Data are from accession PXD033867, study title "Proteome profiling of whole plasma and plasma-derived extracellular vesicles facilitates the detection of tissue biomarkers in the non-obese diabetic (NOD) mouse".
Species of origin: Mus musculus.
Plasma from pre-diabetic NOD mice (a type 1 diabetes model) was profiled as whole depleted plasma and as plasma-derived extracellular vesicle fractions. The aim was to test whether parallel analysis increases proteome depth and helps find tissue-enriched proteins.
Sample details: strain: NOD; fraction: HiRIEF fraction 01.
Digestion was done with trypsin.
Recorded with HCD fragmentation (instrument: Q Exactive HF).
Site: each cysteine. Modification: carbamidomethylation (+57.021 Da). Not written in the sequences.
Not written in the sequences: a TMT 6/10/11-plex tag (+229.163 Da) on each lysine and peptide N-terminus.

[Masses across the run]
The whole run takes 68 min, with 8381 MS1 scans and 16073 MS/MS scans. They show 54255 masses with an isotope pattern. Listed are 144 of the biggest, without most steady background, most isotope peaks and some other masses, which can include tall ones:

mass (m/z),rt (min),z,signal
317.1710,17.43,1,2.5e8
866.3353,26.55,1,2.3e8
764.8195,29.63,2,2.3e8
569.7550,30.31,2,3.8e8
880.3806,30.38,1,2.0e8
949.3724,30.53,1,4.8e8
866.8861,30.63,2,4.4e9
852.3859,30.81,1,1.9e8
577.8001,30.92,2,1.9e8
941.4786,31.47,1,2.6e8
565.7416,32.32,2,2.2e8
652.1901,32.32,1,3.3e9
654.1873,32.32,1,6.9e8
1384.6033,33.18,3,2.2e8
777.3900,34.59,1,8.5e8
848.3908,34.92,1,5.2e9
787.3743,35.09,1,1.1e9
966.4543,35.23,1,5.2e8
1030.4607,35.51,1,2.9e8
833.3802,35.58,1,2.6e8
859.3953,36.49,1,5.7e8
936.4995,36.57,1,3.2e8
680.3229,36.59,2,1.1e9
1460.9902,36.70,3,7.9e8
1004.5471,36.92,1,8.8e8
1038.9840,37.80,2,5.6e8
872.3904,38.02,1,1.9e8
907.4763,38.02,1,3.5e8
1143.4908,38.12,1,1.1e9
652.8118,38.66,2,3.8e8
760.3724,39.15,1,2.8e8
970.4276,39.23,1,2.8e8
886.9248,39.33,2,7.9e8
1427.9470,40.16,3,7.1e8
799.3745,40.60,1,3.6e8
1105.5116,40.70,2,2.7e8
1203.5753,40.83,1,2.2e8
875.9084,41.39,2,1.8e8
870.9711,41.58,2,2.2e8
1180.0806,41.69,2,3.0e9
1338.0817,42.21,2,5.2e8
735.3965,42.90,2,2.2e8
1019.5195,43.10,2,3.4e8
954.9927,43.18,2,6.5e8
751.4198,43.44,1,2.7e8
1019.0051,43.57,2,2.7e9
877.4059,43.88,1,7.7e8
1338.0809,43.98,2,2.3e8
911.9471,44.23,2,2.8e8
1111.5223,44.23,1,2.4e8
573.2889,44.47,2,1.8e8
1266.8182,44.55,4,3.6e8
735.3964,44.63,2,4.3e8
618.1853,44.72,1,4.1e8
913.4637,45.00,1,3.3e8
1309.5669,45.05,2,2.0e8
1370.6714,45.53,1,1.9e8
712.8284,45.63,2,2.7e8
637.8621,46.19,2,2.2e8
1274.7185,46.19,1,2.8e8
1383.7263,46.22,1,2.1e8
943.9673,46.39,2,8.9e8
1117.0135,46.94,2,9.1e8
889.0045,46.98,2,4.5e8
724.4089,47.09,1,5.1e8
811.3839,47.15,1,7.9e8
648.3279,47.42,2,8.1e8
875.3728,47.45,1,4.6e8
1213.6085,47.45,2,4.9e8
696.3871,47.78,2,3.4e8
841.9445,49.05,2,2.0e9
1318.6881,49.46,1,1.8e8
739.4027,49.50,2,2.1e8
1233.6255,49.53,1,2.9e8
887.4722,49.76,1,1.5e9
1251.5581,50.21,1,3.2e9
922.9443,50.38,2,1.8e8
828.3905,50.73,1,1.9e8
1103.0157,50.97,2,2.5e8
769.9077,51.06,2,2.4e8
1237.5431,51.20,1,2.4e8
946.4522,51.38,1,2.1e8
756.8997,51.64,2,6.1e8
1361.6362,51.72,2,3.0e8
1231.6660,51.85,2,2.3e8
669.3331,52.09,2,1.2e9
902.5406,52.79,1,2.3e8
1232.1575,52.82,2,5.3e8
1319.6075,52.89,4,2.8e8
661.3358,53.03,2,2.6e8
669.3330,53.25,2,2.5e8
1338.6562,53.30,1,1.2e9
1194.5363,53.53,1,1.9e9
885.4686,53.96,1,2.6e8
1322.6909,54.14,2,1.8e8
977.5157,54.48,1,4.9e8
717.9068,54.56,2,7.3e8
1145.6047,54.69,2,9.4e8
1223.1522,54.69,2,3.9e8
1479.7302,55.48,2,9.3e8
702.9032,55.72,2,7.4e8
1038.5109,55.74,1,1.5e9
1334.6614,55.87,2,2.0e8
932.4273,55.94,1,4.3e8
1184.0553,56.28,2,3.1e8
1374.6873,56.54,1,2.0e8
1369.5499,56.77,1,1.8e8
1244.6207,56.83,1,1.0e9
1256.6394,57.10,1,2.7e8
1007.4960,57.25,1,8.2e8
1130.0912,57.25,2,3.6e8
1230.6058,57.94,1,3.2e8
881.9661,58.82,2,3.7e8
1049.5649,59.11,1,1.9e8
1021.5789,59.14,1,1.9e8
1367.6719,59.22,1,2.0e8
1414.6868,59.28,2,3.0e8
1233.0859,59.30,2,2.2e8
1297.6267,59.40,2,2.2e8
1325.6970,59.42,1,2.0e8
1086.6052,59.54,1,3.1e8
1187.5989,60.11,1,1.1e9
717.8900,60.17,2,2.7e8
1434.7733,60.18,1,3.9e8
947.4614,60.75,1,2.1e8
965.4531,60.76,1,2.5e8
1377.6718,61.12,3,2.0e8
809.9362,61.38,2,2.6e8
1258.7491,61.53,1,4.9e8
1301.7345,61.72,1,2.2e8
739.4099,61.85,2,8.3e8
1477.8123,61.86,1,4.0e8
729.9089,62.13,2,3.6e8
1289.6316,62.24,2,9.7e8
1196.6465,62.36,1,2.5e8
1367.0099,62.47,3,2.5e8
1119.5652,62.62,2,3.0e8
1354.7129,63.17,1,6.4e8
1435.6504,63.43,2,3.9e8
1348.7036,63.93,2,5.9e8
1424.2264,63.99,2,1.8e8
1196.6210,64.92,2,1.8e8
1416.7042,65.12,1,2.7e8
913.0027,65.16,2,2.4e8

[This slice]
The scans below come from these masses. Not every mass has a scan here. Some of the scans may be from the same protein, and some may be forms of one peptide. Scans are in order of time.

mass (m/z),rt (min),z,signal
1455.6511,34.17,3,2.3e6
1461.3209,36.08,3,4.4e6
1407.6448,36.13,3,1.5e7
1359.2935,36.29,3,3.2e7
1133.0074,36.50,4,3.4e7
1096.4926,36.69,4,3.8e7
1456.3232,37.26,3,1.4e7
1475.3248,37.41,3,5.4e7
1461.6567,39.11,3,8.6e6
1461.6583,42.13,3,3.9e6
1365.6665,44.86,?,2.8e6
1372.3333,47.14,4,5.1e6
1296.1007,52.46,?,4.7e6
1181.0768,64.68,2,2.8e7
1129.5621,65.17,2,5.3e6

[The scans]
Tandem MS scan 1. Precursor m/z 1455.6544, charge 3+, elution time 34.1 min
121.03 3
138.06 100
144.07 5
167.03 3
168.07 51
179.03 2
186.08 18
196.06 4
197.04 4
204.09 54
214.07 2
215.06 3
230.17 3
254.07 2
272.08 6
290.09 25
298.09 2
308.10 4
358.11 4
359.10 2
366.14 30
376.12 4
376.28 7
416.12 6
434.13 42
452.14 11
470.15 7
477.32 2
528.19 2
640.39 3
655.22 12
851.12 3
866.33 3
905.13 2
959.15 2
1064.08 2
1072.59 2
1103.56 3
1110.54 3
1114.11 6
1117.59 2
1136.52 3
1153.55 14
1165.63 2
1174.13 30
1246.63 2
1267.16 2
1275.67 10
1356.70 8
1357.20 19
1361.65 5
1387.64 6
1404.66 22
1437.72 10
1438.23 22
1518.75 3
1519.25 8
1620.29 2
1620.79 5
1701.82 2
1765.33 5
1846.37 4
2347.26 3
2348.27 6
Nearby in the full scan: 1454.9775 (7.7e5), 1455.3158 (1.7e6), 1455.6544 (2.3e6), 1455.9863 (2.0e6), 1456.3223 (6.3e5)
Interpretation: TIEQERNASFVYTK carrying about 2221 Da of N-glycan of unsettled composition
Probability correct: 90%
From: Murinoglobulin-1 (Mug1, P28665)
Fragment matches:
- oxonium HexNAc fragment, 138.06
- oxonium HexNAc fragment, 144.07
- oxonium HexNAc-2H2O, 168.07
- oxonium HexNAc-H2O, 186.08
- oxonium HexNAc, 204.09
- cleaved tag, 230.17
- oxonium NeuGc-H2O, 290.09
- oxonium NeuGc, 308.10
- oxonium HexHexNAc, 366.14
- y1+, 376.28
- y2+, 477.32
- oxonium Hex2HexNAc, 528.19
- y3+, 640.39
- Y0++, 1072.59
- Y1++, 1174.13
- Y2++, 1275.67
- Y3++, 1356.70
- Y3++ iso1, 1357.20
- Y4++, 1437.72
- Y4++ iso1, 1438.23
- Y5++, 1518.75
- Y5++ iso1, 1519.25
- Y1+, 2347.26
- Y1+ iso1, 2348.27

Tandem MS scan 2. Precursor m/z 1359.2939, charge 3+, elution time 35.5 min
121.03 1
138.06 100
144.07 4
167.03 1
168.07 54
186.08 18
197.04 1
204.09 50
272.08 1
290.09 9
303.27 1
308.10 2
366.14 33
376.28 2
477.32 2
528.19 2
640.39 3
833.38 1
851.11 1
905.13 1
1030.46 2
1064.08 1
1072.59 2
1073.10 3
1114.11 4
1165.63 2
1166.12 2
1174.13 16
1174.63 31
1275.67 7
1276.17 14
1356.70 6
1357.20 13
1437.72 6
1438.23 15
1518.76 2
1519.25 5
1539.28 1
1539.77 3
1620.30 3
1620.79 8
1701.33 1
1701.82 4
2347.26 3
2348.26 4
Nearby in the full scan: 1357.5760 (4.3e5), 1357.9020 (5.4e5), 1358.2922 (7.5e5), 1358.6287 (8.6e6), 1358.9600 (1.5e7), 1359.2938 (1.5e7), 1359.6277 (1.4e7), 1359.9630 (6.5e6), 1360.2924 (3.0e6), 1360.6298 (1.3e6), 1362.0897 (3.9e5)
Interpretation: TIEQERN[Glycan:HexNAc4Hex5NeuGc1]ASFVYTK picked at isotope +2
Probability correct: 90%
From: Murinoglobulin-1 (Mug1, P28665)
Fragment matches:
- oxonium HexNAc fragment, 138.06
- oxonium HexNAc fragment, 144.07
- oxonium HexNAc-2H2O, 168.07
- oxonium HexNAc-H2O, 186.08
- oxonium HexNAc, 204.09
- oxonium NeuGc-H2O, 290.09
- oxonium NeuGc, 308.10
- oxonium HexHexNAc, 366.14
- y1+, 376.28
- y2+, 477.32
- oxonium Hex2HexNAc, 528.19
- y3+, 640.39
- Y0++, 1072.59
- Y0++ iso1, 1073.10
- Y1++, 1174.13
- Y1++ iso1, 1174.63
- Y2++, 1275.67
- Y2++ iso1, 1276.17
- Y3++, 1356.70
- Y3++ iso1, 1357.20
- Y4++, 1437.72
- Y4++ iso1, 1438.23
- Y5++, 1518.76
- Y5++ iso1, 1519.25
- Y1+, 2347.26
- Y1+ iso1, 2348.26

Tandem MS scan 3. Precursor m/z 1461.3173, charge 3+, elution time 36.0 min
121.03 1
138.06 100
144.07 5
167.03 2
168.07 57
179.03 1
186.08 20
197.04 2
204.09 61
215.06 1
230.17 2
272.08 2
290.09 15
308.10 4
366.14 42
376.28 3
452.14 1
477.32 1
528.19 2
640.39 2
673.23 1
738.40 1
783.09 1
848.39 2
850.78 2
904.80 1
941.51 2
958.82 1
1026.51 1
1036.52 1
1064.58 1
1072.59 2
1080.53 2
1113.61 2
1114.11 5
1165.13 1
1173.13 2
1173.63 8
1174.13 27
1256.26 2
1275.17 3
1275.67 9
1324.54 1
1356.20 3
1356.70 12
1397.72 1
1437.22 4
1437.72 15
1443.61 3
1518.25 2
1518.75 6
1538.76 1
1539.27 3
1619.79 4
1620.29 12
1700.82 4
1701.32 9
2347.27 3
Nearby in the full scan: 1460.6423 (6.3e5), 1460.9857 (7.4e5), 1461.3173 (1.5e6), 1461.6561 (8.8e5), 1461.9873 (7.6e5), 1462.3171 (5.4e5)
Interpretation: TIEQERN[Glycan:HexNAc4Hex5NeuGc2]ASFVYTK picked at isotope +1
Probability correct: 90%
From: Murinoglobulin-1 (Mug1, P28665)
Fragment matches:
- oxonium HexNAc fragment, 138.06
- oxonium HexNAc fragment, 144.07
- oxonium HexNAc-2H2O, 168.07
- oxonium HexNAc-H2O, 186.08
- oxonium HexNAc, 204.09
- cleaved tag, 230.17
- oxonium NeuGc-H2O, 290.09
- oxonium NeuGc, 308.10
- oxonium HexHexNAc, 366.14
- y1+, 376.28
- y2+, 477.32
- oxonium Hex2HexNAc, 528.19
- y3+, 640.39
- Y1+++, 783.09
- Y2+++, 850.78
- Y3+++, 904.80
- Y4+++, 958.82
- Y0++, 1072.59
- Y1++, 1174.13
- Y2++, 1275.67
- Y3++, 1356.70
- Y4++, 1437.72
- Y5++, 1518.75
- Y1+, 2347.27

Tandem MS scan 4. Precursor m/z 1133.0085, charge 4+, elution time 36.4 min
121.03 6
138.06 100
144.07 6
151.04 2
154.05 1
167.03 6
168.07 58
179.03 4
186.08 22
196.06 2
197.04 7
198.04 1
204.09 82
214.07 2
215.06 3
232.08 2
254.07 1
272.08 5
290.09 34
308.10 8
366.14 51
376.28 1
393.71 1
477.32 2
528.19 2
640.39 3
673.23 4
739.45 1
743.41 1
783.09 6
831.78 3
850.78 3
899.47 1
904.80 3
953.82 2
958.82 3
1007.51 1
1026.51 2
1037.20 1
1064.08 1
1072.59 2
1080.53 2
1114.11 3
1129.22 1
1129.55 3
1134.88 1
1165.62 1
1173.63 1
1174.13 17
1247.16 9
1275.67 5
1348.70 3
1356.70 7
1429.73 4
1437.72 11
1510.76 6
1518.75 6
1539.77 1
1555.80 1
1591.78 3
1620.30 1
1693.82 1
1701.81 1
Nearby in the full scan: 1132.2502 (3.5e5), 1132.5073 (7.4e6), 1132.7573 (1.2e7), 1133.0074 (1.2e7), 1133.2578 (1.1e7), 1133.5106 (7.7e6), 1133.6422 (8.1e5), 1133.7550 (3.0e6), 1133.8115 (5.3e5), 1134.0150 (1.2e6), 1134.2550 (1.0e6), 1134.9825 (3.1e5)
Interpretation: TIEQERN[Glycan:HexNAc4Hex5Fuc1NeuGc2]ASFVYTK picked at isotope +2
Probability correct: 90%
From: Murinoglobulin-1 (Mug1, P28665)
Fragment matches:
- oxonium HexNAc fragment, 138.06
- oxonium HexNAc fragment, 144.07
- oxonium HexNAc-2H2O, 168.07
- oxonium HexNAc-H2O, 186.08
- oxonium HexNAc, 204.09
- oxonium NeuGc-H2O, 290.09
- oxonium NeuGc, 308.10
- oxonium HexHexNAc, 366.14
- y1+, 376.28
- y2+, 477.32
- oxonium Hex2HexNAc, 528.19
- y3+, 640.39
- y4+, 739.45
- Y1+++, 783.09
- Y1+Fuc+++, 831.78
- Y2+++, 850.78
- Y2+Fuc+++, 899.47
- Y3+++, 904.80
- Y4+++, 958.82
- Y0++, 1072.59
- Y1++, 1174.13
- Y1+Fuc++, 1247.16
- Y2++, 1275.67
- Y2+Fuc++, 1348.70
- Y3++, 1356.70
- Y4++, 1437.72
- Y5++, 1518.75

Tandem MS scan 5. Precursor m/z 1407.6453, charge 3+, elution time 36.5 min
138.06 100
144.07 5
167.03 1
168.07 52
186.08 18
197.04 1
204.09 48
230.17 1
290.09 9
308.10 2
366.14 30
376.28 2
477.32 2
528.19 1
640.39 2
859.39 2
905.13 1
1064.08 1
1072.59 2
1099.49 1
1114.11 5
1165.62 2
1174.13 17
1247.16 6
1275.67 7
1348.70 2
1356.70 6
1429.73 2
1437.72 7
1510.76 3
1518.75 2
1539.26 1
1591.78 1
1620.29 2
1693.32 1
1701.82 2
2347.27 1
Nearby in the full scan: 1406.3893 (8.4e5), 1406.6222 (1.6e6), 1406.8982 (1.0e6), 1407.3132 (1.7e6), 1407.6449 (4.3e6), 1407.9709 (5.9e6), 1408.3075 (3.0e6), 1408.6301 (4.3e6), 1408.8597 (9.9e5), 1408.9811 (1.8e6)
Interpretation: TIEQERN[Glycan:HexNAc4Hex5Fuc1NeuGc1]ASFVYTK picked at isotope +1
Probability correct: 90%
From: Murinoglobulin-1 (Mug1, P28665)
Fragment matches:
- oxonium HexNAc fragment, 138.06
- oxonium HexNAc fragment, 144.07
- oxonium HexNAc-2H2O, 168.07
- oxonium HexNAc-H2O, 186.08
- oxonium HexNAc, 204.09
- cleaved tag, 230.17
- oxonium NeuGc-H2O, 290.09
- oxonium NeuGc, 308.10
- oxonium HexHexNAc, 366.14
- y1+, 376.28
- y2+, 477.32
- oxonium Hex2HexNAc, 528.19
- y3+, 640.39
- Y0++, 1072.59
- Y1++, 1174.13
- Y1+Fuc++, 1247.16
- Y2++, 1275.67
- Y2+Fuc++, 1348.70
- Y3++, 1356.70
- Y4++, 1437.72
- Y5++, 1518.75
- Y1+, 2347.27

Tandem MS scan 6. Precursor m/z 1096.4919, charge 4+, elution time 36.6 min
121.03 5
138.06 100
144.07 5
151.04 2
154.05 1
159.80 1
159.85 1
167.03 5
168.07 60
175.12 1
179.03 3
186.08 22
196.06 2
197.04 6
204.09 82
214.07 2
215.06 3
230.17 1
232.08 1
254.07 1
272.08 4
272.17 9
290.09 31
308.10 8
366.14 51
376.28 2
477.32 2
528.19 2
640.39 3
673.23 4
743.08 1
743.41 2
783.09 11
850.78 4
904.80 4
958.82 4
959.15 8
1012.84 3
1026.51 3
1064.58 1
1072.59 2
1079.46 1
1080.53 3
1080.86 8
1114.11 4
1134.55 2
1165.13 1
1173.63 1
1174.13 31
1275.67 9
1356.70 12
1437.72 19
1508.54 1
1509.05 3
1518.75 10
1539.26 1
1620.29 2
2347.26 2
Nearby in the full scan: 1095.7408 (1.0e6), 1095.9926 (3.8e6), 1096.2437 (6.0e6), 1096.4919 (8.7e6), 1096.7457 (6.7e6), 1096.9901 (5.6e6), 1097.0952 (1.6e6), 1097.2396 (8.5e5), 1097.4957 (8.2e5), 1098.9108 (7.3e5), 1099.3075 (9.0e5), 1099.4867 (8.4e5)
Interpretation: TIEQERN[Glycan:HexNAc4Hex5NeuGc2]ASFVYTK picked at isotope +2
Probability correct: 90%
From: Murinoglobulin-1 (Mug1, P28665)
Fragment matches:
- oxonium HexNAc fragment, 138.06
- oxonium HexNAc fragment, 144.07
- oxonium HexNAc-2H2O, 168.07
- oxonium HexNAc-H2O, 186.08
- oxonium HexNAc, 204.09
- cleaved tag, 230.17
- oxonium NeuGc-H2O, 290.09
- oxonium NeuGc, 308.10
- oxonium HexHexNAc, 366.14
- y1+, 376.28
- y2+, 477.32
- oxonium Hex2HexNAc, 528.19
- y3+, 640.39
- Y1+++, 783.09
- Y2+++, 850.78
- Y3+++, 904.80
- Y4+++, 958.82
- Y4+++ iso1, 959.15
- Y5+++, 1012.84
- Y0++, 1072.59
- Y1++, 1174.13
- Y2++, 1275.67
- Y3++, 1356.70
- Y4++, 1437.72
- Y5++, 1518.75
- Y1+, 2347.26

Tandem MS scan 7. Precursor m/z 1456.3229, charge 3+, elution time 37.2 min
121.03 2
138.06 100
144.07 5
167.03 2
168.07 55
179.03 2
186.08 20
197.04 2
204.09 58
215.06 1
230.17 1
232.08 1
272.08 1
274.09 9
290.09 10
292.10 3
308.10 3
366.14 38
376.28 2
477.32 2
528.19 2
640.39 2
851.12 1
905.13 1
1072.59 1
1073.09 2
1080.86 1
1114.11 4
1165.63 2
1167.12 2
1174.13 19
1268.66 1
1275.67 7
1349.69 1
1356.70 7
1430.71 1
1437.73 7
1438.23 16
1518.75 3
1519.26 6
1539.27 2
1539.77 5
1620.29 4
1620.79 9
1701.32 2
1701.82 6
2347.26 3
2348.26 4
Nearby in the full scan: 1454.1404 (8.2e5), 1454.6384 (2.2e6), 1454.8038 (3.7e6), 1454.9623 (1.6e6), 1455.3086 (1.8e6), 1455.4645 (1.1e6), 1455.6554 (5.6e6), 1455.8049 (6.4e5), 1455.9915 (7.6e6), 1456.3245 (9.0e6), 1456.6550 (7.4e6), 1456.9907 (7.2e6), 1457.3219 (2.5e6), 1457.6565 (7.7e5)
Interpretation: TIEQERN[Glycan:HexNAc4Hex5NeuAc1NeuGc1]ASFVYTK picked at isotope +2
Probability correct: 90%
From: Murinoglobulin-1 (Mug1, P28665)
Fragment matches:
- oxonium HexNAc fragment, 138.06
- oxonium HexNAc fragment, 144.07
- oxonium HexNAc-2H2O, 168.07
- oxonium HexNAc-H2O, 186.08
- oxonium HexNAc, 204.09
- cleaved tag, 230.17
- oxonium NeuAc-H2O, 274.09
- oxonium NeuGc-H2O, 290.09
- oxonium NeuAc, 292.10
- oxonium NeuGc, 308.10
- oxonium HexHexNAc, 366.14
- y1+, 376.28
- y2+, 477.32
- oxonium Hex2HexNAc, 528.19
- y3+, 640.39
- Y0++, 1072.59
- Y0++ iso1, 1073.09
- Y1++, 1174.13
- Y2++, 1275.67
- Y3++, 1356.70
- Y4++, 1437.73
- Y4++ iso1, 1438.23
- Y5++, 1518.75
- Y5++ iso1, 1519.26
- Y1+, 2347.26
- Y1+ iso1, 2348.26

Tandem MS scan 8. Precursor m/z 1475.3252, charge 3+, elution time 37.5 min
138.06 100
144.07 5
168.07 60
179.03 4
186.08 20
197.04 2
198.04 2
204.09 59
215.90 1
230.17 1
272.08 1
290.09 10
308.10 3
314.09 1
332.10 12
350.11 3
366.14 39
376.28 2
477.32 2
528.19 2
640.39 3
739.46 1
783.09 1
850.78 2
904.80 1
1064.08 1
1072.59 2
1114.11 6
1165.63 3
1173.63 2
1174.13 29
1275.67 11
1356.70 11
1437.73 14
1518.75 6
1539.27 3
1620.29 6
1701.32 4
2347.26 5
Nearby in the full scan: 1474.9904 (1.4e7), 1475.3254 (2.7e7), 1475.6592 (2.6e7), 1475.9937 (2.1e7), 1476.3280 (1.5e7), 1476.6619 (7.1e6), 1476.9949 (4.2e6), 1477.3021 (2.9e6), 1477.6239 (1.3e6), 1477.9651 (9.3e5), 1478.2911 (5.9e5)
Interpretation: TIEQERN[Glycan:HexNAc5Hex4NeuGc2]ASFVYTK picked at isotope +2
Probability correct: 90%
From: Murinoglobulin-1 (Mug1, P28665)
Fragment matches:
- oxonium HexNAc fragment, 138.06
- oxonium HexNAc fragment, 144.07
- oxonium HexNAc-2H2O, 168.07
- oxonium HexNAc-H2O, 186.08
- oxonium HexNAc, 204.09
- cleaved tag, 230.17
- oxonium NeuGc-H2O, 290.09
- oxonium NeuGc, 308.10
- oxonium HexHexNAc, 366.14
- y1+, 376.28
- y2+, 477.32
- oxonium Hex2HexNAc, 528.19
- y3+, 640.39
- y4+, 739.46
- Y1+++, 783.09
- Y2+++, 850.78
- Y3+++, 904.80
- Y0++, 1072.59
- Y1++, 1174.13
- Y2++, 1275.67
- Y3++, 1356.70
- Y4++, 1437.73
- Y5++, 1518.75
- Y1+, 2347.26

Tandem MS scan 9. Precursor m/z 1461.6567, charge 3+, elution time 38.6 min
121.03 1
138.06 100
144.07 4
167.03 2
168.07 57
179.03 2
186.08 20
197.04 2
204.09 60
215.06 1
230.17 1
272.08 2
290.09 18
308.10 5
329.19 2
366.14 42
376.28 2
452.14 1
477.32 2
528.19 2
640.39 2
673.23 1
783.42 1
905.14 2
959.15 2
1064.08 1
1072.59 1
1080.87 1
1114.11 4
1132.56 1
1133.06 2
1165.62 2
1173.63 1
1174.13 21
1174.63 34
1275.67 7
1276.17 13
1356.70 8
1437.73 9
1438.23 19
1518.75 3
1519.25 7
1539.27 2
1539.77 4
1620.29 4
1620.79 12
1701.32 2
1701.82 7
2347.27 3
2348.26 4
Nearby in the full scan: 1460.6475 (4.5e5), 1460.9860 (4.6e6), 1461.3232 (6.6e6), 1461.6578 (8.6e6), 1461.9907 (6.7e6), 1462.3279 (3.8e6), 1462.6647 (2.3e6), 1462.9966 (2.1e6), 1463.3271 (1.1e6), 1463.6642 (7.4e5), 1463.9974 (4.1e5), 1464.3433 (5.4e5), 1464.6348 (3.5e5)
Interpretation: TIEQERN[Glycan:HexNAc4Hex5NeuGc2]ASFVYTK picked at isotope +2
Probability correct: 90%
From: Murinoglobulin-1 (Mug1, P28665)
Fragment matches:
- oxonium HexNAc fragment, 138.06
- oxonium HexNAc fragment, 144.07
- oxonium HexNAc-2H2O, 168.07
- oxonium HexNAc-H2O, 186.08
- oxonium HexNAc, 204.09
- cleaved tag, 230.17
- oxonium NeuGc-H2O, 290.09
- oxonium NeuGc, 308.10
- oxonium HexHexNAc, 366.14
- y1+, 376.28
- y2+, 477.32
- oxonium Hex2HexNAc, 528.19
- y3+, 640.39
- Y0++, 1072.59
- Y1++, 1174.13
- Y1++ iso1, 1174.63
- Y2++, 1275.67
- Y2++ iso1, 1276.17
- Y3++, 1356.70
- Y4++, 1437.73
- Y4++ iso1, 1438.23
- Y5++, 1518.75
- Y5++ iso1, 1519.25
- Y1+, 2347.27
- Y1+ iso1, 2348.26

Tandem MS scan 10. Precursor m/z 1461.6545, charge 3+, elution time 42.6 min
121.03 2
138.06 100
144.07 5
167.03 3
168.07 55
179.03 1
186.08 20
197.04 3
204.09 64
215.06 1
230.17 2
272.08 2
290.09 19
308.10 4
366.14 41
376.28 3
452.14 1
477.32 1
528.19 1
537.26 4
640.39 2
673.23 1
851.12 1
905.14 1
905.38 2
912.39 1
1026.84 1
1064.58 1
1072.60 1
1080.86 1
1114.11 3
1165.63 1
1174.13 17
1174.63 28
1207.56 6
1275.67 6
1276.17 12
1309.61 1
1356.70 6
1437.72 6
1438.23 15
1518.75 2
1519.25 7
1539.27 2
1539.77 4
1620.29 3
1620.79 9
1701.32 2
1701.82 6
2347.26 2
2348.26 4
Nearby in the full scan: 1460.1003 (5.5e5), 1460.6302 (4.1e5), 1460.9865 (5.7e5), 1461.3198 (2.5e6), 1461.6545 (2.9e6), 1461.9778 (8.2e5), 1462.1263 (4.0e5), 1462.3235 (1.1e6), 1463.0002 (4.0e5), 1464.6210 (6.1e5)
Interpretation: TIEQERN[Glycan:HexNAc4Hex5NeuGc2]ASFVYTK picked at isotope +2
Probability correct: 90%
From: Murinoglobulin-1 (Mug1, P28665)
Fragment matches:
- oxonium HexNAc fragment, 138.06
- oxonium HexNAc fragment, 144.07
- oxonium HexNAc-2H2O, 168.07
- oxonium HexNAc-H2O, 186.08
- oxonium HexNAc, 204.09
- cleaved tag, 230.17
- oxonium NeuGc-H2O, 290.09
- oxonium NeuGc, 308.10
- oxonium HexHexNAc, 366.14
- y1+, 376.28
- y2+, 477.32
- oxonium Hex2HexNAc, 528.19
- y3+, 640.39
- Y0++, 1072.60
- Y1++, 1174.13
- Y1++ iso1, 1174.63
- Y2++, 1275.67
- Y2++ iso1, 1276.17
- Y3++, 1356.70
- Y4++, 1437.72
- Y4++ iso1, 1438.23
- Y5++, 1518.75
- Y5++ iso1, 1519.25
- Y1+, 2347.26
- Y1+ iso1, 2348.26

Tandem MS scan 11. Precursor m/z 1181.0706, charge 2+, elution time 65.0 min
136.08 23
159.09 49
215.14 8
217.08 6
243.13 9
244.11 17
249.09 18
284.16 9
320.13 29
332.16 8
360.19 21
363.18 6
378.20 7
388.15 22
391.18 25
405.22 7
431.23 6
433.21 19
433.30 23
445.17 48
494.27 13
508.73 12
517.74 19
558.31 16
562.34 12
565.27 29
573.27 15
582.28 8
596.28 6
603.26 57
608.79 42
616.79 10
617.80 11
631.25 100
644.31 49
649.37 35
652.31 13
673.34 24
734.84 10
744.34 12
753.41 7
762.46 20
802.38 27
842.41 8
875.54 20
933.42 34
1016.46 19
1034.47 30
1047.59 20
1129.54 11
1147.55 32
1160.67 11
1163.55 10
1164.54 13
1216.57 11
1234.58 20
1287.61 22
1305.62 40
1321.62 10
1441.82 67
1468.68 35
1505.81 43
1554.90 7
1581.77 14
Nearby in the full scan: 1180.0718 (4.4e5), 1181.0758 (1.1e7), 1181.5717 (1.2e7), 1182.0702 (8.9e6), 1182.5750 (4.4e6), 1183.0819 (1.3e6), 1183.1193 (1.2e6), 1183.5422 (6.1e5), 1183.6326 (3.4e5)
Interpretation: GGVDDEMTLSAYITM[Oxidation]ALLES
Probability correct: 99%
From: Murinoglobulin-1 (Mug1, P28665)
Fragment matches:
- imm Y, 136.08
- y2-H2O+, 217.08
- internal TM[Oxidation]A, 320.13
- internal M[Oxidation]AL, 332.16
- internal YIT-H2O, 360.19
- internal YIT, 378.20
- internal MTLS, 433.21
- b4+, 558.31
- b5+, 673.34
- b6+, 802.38
- b7+, 933.42
- b8-H2O+, 1016.46
- b8+, 1034.47
- b9-H2O+, 1129.54
- b9+, 1147.55
- b10-H2O+, 1216.57
- b10+, 1234.58
- b11-H2O+, 1287.61
- b11+, 1305.62
- b12+, 1468.68
- b13+, 1581.77

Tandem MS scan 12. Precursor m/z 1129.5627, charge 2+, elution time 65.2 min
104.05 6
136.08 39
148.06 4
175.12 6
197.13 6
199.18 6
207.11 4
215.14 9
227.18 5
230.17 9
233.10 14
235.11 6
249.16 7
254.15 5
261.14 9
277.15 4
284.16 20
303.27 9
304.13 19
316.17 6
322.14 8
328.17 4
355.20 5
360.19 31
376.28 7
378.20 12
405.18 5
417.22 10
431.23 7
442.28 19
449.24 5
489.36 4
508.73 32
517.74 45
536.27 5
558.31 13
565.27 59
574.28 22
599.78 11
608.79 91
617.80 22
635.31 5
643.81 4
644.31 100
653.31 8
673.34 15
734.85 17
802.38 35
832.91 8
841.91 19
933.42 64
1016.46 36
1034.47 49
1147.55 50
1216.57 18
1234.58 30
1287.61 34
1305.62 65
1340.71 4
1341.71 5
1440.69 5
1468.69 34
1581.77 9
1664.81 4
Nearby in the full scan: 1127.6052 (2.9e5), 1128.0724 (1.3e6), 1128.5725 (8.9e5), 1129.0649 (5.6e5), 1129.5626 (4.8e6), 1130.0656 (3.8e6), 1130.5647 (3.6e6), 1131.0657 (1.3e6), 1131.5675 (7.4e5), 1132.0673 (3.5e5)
Relative to scan 11, this peptide measures about 103.02 Da lighter. Recurring here: scan 11's b6+, b7+, b8+, b9+, b10+, b11+, b12+ and b13+.
Interpretation: GGVDDEMTLSAYITMALLE
Probability correct: 99%
From: Murinoglobulin-1 (Mug1, P28665)
Fragment matches:
- imm M, 104.05
- imm Y, 136.08
- y1+, 148.06
- internal TL-H2O, 197.13
- internal LL-CO, 199.18
- internal AY-CO, 207.11
- internal TL, 215.14
- internal LL, 227.18
- cleaved tag, 230.17
- internal MT, 233.10
- internal AY, 235.11
- internal YI-CO, 249.16
- y2+, 261.14
- internal YI, 277.15
- internal TMA, 304.13
- internal MAL, 316.17
- internal SAY, 322.14
- internal YIT-H2O, 360.19
- internal YIT, 378.20
- internal ITMA, 417.22
- internal AYIT, 449.24
- b4+, 558.31
- b5+, 673.34
- b6+, 802.38
- b7+, 933.42
- b8-H2O+, 1016.46
- b8+, 1034.47
- b9+, 1147.55
- b10-H2O+, 1216.57
- b10+, 1234.58
- b11-H2O+, 1287.61
- b11+, 1305.62
- a12+, 1440.69
- b12+, 1468.69
- b13+, 1581.77
- b14-H2O+, 1664.81

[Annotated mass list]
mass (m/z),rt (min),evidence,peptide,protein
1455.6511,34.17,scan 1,"TIEQERNASFVYTK, glycosylated (about 2221 Da of glycan, composition uncertain)",Mug1
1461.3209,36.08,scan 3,TIEQERN[Glycan:HexNAc4Hex5NeuGc2]ASFVYTK picked at isotope +1,Mug1
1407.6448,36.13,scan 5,TIEQERN[Glycan:HexNAc4Hex5Fuc1NeuGc1]ASFVYTK picked at isotope +1,Mug1
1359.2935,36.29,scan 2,TIEQERN[Glycan:HexNAc4Hex5NeuGc1]ASFVYTK picked at isotope +2,Mug1
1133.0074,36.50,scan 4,TIEQERN[Glycan:HexNAc4Hex5Fuc1NeuGc2]ASFVYTK picked at isotope +2,Mug1
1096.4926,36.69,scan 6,TIEQERN[Glycan:HexNAc4Hex5NeuGc2]ASFVYTK picked at isotope +2,Mug1
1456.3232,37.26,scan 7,TIEQERN[Glycan:HexNAc4Hex5NeuAc1NeuGc1]ASFVYTK picked at isotope +2,Mug1
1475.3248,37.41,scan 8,TIEQERN[Glycan:HexNAc5Hex4NeuGc2]ASFVYTK picked at isotope +2,Mug1
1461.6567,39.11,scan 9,TIEQERN[Glycan:HexNAc4Hex5NeuGc2]ASFVYTK picked at isotope +2,Mug1
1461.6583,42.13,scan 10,TIEQERN[Glycan:HexNAc4Hex5NeuGc2]ASFVYTK picked at isotope +2,Mug1
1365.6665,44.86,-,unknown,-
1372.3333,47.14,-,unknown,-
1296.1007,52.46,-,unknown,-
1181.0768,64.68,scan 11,GGVDDEMTLSAYITM[Oxidation]ALLES,Mug1
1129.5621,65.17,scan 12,GGVDDEMTLSAYITMALLE,Mug1

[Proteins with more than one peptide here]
- Scans 1, 2, 3, 4, 5, 6, 7, 8, 9, 10, 11 and 12: 3 peptides of Murinoglobulin-1 (Mug1, P28665). These scans cover residues 1095-1114 and 1136-1149 of its 1476 residues.